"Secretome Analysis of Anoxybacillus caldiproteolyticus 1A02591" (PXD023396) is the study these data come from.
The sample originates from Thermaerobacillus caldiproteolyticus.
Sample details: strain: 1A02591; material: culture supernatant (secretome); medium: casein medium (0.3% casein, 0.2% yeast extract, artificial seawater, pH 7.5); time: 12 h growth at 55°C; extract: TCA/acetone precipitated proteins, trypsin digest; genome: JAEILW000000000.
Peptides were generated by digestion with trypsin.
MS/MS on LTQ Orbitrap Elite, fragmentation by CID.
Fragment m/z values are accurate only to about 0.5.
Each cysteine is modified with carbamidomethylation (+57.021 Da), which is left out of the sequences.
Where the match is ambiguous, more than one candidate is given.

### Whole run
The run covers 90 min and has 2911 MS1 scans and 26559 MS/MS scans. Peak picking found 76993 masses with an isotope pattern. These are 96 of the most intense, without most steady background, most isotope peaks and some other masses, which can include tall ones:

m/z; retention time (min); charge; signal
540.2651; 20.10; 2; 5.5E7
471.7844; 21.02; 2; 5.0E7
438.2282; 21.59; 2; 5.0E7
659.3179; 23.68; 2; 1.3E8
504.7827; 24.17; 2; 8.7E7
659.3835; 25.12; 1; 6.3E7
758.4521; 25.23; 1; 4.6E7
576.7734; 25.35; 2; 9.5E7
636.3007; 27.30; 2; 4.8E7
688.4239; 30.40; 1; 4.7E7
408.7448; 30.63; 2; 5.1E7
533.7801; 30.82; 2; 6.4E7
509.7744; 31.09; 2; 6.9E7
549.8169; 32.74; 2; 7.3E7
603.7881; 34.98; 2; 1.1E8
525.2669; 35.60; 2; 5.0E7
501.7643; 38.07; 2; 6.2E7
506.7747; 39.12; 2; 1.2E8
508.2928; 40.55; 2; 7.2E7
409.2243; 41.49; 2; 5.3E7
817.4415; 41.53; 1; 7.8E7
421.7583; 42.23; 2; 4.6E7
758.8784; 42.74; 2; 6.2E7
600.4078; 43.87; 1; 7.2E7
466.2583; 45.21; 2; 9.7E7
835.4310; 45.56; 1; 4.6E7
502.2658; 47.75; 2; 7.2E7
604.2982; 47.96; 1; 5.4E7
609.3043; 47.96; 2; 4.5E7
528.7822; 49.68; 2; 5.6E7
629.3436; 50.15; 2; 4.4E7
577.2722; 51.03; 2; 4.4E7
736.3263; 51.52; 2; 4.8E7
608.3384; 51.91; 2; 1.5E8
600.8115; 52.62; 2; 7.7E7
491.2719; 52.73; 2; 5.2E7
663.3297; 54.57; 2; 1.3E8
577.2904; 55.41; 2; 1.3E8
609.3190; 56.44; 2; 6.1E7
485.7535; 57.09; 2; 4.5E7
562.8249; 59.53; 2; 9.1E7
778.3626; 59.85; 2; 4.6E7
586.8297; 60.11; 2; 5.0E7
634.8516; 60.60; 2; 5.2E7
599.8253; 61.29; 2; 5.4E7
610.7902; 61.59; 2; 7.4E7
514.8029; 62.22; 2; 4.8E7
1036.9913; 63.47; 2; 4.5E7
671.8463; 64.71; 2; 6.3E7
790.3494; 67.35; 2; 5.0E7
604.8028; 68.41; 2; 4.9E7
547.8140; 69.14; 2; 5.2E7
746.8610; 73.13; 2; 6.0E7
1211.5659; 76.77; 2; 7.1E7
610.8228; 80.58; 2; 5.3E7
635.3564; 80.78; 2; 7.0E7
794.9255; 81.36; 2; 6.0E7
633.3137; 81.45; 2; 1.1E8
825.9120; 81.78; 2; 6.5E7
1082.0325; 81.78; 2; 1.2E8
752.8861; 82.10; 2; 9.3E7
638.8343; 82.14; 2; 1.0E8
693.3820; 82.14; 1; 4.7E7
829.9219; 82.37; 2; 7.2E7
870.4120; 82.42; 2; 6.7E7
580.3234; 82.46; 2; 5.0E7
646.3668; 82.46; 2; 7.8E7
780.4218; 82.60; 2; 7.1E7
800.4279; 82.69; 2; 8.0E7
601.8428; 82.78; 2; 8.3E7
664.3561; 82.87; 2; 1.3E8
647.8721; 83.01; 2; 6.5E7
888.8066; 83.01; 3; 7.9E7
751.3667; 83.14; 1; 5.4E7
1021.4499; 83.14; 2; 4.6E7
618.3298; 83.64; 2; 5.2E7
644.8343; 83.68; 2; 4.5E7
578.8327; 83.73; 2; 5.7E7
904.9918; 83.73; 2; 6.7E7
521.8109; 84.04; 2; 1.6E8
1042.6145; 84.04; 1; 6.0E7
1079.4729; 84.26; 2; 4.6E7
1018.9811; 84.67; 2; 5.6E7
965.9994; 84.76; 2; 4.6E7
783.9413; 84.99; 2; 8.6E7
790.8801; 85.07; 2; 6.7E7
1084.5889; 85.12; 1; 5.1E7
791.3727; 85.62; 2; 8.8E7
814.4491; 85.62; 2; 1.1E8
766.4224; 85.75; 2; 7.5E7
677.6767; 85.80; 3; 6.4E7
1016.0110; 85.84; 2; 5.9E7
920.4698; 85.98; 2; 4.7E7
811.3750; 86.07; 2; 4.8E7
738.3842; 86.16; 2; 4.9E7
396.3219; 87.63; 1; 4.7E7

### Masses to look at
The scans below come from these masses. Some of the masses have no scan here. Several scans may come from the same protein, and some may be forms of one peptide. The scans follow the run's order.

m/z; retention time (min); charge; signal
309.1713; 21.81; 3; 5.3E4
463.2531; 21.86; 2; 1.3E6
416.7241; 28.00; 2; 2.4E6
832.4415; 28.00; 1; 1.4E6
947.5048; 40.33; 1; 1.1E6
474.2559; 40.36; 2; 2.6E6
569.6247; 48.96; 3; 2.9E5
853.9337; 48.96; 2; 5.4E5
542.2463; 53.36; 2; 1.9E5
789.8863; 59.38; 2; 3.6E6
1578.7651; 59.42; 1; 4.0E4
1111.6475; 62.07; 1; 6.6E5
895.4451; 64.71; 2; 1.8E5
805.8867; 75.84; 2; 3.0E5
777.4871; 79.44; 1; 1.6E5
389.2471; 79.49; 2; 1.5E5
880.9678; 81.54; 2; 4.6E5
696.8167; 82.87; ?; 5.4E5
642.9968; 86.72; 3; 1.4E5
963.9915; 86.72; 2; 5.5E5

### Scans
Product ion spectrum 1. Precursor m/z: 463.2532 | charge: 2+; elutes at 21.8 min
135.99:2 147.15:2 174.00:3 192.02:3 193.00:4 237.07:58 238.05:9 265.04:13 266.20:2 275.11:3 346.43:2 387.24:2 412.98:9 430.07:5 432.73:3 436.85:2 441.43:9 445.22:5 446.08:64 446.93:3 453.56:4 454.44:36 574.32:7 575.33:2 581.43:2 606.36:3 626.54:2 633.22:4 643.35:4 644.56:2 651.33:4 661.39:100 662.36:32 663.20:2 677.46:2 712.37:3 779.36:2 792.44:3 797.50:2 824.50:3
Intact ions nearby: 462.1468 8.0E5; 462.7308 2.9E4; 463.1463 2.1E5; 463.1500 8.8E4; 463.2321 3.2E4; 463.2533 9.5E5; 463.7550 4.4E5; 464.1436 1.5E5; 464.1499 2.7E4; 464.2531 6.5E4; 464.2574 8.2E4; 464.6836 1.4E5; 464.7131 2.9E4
Top hit: TYSDLAKK
Reliability: 0.99
Annotated peaks:
135.99 Imm-Y
147.15 y1
237.07 a2
265.04 b2
275.11 y2
412.98 y7 2+
441.43 y4-H2O
454.44 precursor-H2O 2+
574.32 y5
575.33 y5 iso1
633.22 b6-H2O
643.35 y6-H2O
651.33 b6
661.39 y6
662.36 y6 iso1
779.36 b7
824.50 y7

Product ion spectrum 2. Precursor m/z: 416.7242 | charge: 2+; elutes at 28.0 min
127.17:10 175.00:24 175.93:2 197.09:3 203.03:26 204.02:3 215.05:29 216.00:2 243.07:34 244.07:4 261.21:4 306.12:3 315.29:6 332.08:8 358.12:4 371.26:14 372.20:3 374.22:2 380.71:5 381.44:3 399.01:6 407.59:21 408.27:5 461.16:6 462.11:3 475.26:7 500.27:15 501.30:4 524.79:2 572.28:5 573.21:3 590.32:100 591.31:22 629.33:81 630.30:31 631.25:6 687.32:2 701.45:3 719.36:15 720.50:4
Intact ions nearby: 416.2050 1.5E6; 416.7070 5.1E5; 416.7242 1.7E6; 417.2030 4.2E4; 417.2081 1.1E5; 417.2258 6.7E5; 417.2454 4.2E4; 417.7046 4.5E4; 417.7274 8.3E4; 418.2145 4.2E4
Top hit: LEDTLNK
Reliability: 0.99
Annotated peaks:
215.05 a2
243.07 b2
261.21 y2
358.12 b3
374.22 y3
407.59 precursor-H2O 2+
475.26 y4
590.32 y5
591.31 y5 iso1
719.36 y6
720.50 y6 iso1

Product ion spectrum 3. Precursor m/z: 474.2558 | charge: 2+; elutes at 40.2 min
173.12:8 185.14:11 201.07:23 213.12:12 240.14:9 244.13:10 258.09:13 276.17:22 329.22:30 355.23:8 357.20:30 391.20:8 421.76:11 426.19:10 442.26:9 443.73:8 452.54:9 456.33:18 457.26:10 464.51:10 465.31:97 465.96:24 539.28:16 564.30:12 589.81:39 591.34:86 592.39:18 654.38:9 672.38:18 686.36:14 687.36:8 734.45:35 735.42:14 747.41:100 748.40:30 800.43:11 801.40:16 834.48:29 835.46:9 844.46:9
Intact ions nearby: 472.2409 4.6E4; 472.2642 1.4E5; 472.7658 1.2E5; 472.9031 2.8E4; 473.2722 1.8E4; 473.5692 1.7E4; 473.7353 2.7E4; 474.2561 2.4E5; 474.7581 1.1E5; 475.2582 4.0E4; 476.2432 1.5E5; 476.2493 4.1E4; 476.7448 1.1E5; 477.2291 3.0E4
Top hit: LSGVLSDEK
Reliability: 0.99
Annotated peaks:
173.12 a2
201.07 b2
240.14 b3-H2O
258.09 b3
276.17 y2
329.22 a4
357.20 b4
391.20 y3
465.31 precursor-H2O 2+
539.28 b6-H2O
591.34 y5
592.39 y5 iso1
654.38 b7-H2O
672.38 b7
747.41 y7
748.40 y7 iso1
801.40 b8
834.48 y8
835.46 y8 iso1

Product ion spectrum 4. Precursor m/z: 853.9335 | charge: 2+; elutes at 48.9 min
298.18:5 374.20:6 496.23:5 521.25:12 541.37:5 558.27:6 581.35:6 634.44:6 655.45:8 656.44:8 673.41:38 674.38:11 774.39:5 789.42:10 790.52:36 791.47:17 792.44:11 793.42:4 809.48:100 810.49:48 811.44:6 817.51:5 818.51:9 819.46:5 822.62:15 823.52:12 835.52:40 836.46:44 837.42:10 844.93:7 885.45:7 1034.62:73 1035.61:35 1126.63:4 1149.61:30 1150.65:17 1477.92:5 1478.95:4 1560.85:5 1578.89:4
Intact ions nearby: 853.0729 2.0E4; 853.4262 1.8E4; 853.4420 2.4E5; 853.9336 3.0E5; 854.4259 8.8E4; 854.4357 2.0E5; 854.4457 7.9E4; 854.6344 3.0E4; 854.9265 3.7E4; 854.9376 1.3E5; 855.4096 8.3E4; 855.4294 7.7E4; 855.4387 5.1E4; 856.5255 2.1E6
Top hit: KTTNIDPDLQYEAAK
Reliability: 0.99
Annotated peaks:
541.37 b5-NH3
558.27 b5
581.35 y5
655.45 b6-H2O
673.41 b6
674.38 b6 iso1
822.62 y7
844.93 precursor-H2O 2+
885.45 b8
1034.62 y9
1035.61 y9 iso1
1126.63 b10
1149.61 y10
1150.65 y10 iso1
1477.92 y13
1478.95 y13 iso1
1578.89 y14

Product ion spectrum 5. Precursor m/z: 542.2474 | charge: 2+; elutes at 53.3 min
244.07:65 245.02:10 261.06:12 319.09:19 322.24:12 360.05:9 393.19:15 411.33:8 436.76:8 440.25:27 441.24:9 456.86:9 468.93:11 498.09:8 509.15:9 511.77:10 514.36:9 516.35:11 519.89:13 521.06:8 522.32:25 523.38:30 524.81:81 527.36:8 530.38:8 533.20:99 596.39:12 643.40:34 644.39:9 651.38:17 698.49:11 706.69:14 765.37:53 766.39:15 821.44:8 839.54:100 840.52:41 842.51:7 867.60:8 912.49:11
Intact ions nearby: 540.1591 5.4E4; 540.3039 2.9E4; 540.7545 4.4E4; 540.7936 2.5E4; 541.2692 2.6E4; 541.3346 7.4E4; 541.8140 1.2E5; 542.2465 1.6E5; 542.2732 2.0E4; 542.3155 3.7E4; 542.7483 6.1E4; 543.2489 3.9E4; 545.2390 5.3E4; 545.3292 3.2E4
Top hit: NGFNEEAFR
Reliability: 0.99
Annotated peaks:
319.09 b3
322.24 y2
393.19 y3
456.86 y7 2+
522.32 y4
533.20 precursor-H2O 2+
651.38 y5
765.37 y6
766.39 y6 iso1
912.49 y7

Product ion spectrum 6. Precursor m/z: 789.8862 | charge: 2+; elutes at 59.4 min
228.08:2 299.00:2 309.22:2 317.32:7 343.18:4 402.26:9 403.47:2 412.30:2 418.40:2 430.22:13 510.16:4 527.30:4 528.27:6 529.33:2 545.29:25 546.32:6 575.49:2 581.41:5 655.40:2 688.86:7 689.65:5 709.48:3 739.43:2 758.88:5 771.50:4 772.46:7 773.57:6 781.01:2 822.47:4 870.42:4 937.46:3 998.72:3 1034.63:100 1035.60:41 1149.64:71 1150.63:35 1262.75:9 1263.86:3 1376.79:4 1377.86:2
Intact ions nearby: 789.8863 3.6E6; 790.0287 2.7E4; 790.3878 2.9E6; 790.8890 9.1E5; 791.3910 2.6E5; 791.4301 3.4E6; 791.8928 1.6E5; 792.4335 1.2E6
Relative to scan 4, the neutral mass is about 128.09 Da lighter. Recurring here: scan 4's y5, y7, y9 and y10. Shifted by that mass: scan 4's b5 to 430.22 (b4 here), b6 to 545.29 (b5 here), b10 to 998.72 (b9 here).
Top hit: TTNIDPDLQYEAAK
Reliability: 0.99
Annotated peaks:
317.32 b3
402.26 a4
412.30 b4-H2O
418.40 y4
430.22 b4
527.30 b5-H2O
528.27 b5-NH3
529.33 b5-NH3 iso1
545.29 b5
546.32 b5 iso1
581.41 y5
688.86 y12 2+
709.48 y6
781.01 precursor-H2O 2+
822.47 y7
870.42 b8
937.46 y8
998.72 b9
1034.63 y9
1035.60 y9 iso1
1149.64 y10
1150.63 y10 iso1
1262.75 y11
1263.86 y11 iso1
1376.79 y12
1377.86 y12 iso1

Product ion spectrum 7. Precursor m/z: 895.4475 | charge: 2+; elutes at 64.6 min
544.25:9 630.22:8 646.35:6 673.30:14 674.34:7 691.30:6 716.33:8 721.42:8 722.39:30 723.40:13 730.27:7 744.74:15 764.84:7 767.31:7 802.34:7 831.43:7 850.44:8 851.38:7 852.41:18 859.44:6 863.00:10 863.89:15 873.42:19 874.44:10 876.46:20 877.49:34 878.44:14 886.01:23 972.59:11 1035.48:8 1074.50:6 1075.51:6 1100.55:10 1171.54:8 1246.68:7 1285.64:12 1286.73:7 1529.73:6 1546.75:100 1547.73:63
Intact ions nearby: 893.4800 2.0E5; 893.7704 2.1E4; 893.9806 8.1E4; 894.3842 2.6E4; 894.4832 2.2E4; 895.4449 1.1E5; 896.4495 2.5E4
Top hit: MMELNAQVSIEGKN(+0.98)PK
Reliability: 0.98
Annotated peaks:
544.25 y5
673.30 y6
674.34 y6 iso1
716.33 b13 2+
873.42 y8
874.44 y8 iso1
972.59 y9
1100.55 y10
1171.54 y11
1246.68 b11
1285.64 y12
1286.73 y12 iso1
1529.73 b14-NH3
1546.75 b14
1547.73 b14 iso1

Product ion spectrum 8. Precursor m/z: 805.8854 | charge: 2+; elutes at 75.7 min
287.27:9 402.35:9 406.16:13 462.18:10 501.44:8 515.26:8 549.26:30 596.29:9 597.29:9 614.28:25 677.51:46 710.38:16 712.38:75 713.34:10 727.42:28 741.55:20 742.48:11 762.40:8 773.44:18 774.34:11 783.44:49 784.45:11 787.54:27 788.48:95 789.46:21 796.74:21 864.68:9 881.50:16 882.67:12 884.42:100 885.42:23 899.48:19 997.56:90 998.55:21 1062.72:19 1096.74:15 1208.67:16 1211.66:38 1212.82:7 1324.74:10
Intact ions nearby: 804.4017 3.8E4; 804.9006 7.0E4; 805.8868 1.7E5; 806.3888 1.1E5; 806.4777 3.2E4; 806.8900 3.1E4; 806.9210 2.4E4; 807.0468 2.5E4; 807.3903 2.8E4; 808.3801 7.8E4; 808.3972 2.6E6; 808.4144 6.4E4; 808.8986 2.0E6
Top hit: NGDIDVITAYSTDAR
Reliability: 0.99
Annotated peaks:
287.27 b3
462.18 y4
515.26 b5
549.26 y5
596.29 b6-H2O
614.28 b6
710.38 b7-NH3
712.38 y6
713.34 y6 iso1
727.42 b7
783.44 y7
784.45 y7 iso1
881.50 b9-H2O
884.42 y8
885.42 y8 iso1
899.48 b9
997.56 y9
998.55 y9 iso1
1096.74 y10
1211.66 y11
1212.82 y11 iso1
1324.74 y12

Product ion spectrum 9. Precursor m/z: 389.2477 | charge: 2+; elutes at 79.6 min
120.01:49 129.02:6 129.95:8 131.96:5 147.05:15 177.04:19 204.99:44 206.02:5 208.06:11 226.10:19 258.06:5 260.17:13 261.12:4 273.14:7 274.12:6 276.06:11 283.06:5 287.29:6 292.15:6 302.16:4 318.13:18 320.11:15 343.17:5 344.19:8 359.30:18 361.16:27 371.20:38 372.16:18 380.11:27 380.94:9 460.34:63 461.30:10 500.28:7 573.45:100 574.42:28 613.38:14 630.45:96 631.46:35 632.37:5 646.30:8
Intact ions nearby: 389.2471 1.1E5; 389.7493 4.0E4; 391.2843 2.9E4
Top hit: FGLTVLK
Reliability: 0.99
Annotated peaks:
147.05 y1
177.04 a2
204.99 b2
260.17 y2
287.29 y5 2+
318.13 b3
359.30 y3
380.11 precursor-H2O 2+
460.34 y4
461.30 y4 iso1
500.28 b5-H2O
573.45 y5
574.42 y5 iso1
613.38 b6-H2O or y6-NH3
630.45 y6

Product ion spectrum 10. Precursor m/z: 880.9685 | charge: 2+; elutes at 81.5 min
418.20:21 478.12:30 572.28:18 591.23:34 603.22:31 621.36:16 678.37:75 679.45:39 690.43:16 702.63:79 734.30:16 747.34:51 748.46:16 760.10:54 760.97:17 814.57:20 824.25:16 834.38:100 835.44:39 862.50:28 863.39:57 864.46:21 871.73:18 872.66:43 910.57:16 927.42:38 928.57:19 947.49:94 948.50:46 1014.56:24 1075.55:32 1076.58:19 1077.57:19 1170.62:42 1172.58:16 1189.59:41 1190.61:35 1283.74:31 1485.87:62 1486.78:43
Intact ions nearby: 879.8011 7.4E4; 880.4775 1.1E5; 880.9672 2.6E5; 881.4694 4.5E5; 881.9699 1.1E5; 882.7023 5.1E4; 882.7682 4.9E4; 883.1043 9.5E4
Relative to scan 3, the neutral mass is about 813.43 Da heavier. The peaks in common include scan 3's y5, y7 and y8. Moved by the same mass: scan 3's b2 to 1014.56 (b9 here), b4 to 1170.62 (b11 here), b7 to 1485.87 (b14 here).
Top hit: LEDTLNKLSGVLSDEK
Reliability: 0.99
Annotated peaks:
418.20 y8 2+
478.12 y4
572.28 b5
591.23 y5
690.43 y6
702.63 y13 2+
747.34 y7
748.46 y7 iso1
760.10 y14 2+
814.57 b7
824.25 y15 2+
834.38 y8
835.44 y8 iso1
871.73 precursor-H2O 2+
910.57 b8-NH3
927.42 b8
928.57 b8 iso1
947.49 y9
948.50 y9 iso1
1014.56 b9
1075.55 y10
1076.58 y10 iso1
1170.62 b11
1172.58 y11-NH3
1189.59 y11
1190.61 y11 iso1
1283.74 b12
1485.87 b14
1486.78 b14 iso1

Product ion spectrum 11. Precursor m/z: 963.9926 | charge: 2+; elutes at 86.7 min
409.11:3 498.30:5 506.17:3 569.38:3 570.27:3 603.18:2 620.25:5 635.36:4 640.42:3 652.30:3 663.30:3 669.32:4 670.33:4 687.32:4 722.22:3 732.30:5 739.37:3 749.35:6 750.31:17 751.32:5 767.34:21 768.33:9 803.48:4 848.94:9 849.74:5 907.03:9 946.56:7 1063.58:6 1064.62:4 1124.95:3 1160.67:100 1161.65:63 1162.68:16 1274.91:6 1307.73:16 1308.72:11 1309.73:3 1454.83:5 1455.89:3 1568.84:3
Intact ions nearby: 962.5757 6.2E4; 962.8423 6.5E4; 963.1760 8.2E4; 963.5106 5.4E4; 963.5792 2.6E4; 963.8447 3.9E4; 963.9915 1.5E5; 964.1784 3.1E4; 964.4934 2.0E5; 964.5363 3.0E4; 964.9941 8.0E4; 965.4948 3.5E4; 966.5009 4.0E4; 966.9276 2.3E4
Top hit: DDKNFFPPYYAAPIIR
Reliability: 0.99
Annotated peaks:
498.30 y4
569.38 y5
603.18 b5-NH3
620.25 b5
640.42 y6
739.37 a6
749.35 b6-H2O
750.31 b6-NH3
751.32 b6-NH3 iso1
767.34 b6
768.33 b6 iso1
803.48 y7
848.94 y14 2+
1063.58 y9
1064.62 y9 iso1
1160.67 y10
1161.65 y10 iso1
1307.73 y11
1308.72 y11 iso1
1454.83 y12
1455.89 y12 iso1
1568.84 y13

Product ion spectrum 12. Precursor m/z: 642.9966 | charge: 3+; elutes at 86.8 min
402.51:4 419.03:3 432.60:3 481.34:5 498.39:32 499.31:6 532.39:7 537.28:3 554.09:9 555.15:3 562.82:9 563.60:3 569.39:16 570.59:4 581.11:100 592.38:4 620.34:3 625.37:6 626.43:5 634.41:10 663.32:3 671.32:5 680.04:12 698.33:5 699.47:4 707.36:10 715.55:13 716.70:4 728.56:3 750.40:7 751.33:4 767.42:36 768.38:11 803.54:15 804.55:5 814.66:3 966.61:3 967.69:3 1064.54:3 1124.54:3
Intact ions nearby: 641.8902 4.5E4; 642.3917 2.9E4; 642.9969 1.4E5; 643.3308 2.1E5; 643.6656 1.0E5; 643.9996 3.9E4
Same neutral mass as scan 11, at another charge and at about the same time. Shared peaks include that scan's b5, b6, y4, y5 and y7.
Top hit: DDKNFFPPYYAAPIIR
Reliability: 0.90
Annotated peaks:
498.39 y4
499.31 y4 iso1
532.39 y9 2+
554.09 b9-H2O 2+
562.82 b9 2+
569.39 y5
570.59 y5 iso1
581.11 y10 2+
620.34 b5
680.04 b11 2+
715.55 b12 2+
750.40 b6-NH3
751.33 b6-NH3 iso1
767.42 b6
768.38 b6 iso1
803.54 y7
804.55 y7 iso1
966.61 y8
1124.54 b9

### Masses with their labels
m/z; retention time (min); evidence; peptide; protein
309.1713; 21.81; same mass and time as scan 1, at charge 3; TYSDLAKK; Osmoprotectant transport system substrate-binding protein (A0A7V9ZAD5)
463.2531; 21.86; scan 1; TYSDLAKK; Osmoprotectant transport system substrate-binding protein (A0A7V9ZAD5)
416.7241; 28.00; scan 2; LEDTLNK; Osmoprotectant transport system substrate-binding protein (A0A7V9ZAD5)
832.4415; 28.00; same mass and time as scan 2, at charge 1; LEDTLNK; Osmoprotectant transport system substrate-binding protein (A0A7V9ZAD5)
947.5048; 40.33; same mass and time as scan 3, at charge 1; LSGVLSDEK; Osmoprotectant transport system substrate-binding protein (A0A7V9ZAD5)
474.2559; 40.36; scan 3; LSGVLSDEK; Osmoprotectant transport system substrate-binding protein (A0A7V9ZAD5)
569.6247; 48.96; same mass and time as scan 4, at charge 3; KTTNIDPDLQYEAAK; Osmoprotectant transport system substrate-binding protein (A0A7V9ZAD5)
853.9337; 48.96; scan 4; KTTNIDPDLQYEAAK; Osmoprotectant transport system substrate-binding protein (A0A7V9ZAD5)
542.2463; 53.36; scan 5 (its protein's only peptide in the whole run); NGFNEEAFR; Uncharacterized protein YutD (A0A7V9Z7S5) (rests on one peptide)
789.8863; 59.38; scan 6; TTNIDPDLQYEAAK; Osmoprotectant transport system substrate-binding protein (A0A7V9ZAD5)
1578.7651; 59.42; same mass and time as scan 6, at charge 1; TTNIDPDLQYEAAK; Osmoprotectant transport system substrate-binding protein (A0A7V9ZAD5)
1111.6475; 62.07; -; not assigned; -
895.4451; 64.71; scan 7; MMELNAQVSIEGKN(+0.98)PK; Osmoprotectant transport system substrate-binding protein (A0A7V9ZAD5)
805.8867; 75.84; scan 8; NGDIDVITAYSTDAR; Osmoprotectant transport system substrate-binding protein (A0A7V9ZAD5)
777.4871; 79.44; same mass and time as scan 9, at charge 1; FGLTVLK; Osmoprotectant transport system substrate-binding protein (A0A7V9ZAD5)
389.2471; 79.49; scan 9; FGLTVLK; Osmoprotectant transport system substrate-binding protein (A0A7V9ZAD5)
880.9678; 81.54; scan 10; LEDTLNKLSGVLSDEK; Osmoprotectant transport system substrate-binding protein (A0A7V9ZAD5)
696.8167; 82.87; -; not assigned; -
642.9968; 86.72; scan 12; DDKNFFPPYYAAPIIR; Osmoprotectant transport system substrate-binding protein (A0A7V9ZAD5)
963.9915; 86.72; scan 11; DDKNFFPPYYAAPIIR; Osmoprotectant transport system substrate-binding protein (A0A7V9ZAD5)

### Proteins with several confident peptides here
- Scans 1, 2, 3, 4, 6, 7, 8, 9, 10, 11 and 12: 10 peptides of Osmoprotectant transport system substrate-binding protein (HNR31_003633, A0A7V9ZAD5, Thermaerobacillus caldiproteolyticus). These scans cover residues 151-158, 190-219, 223-245 and 255-286 of its 300 residues.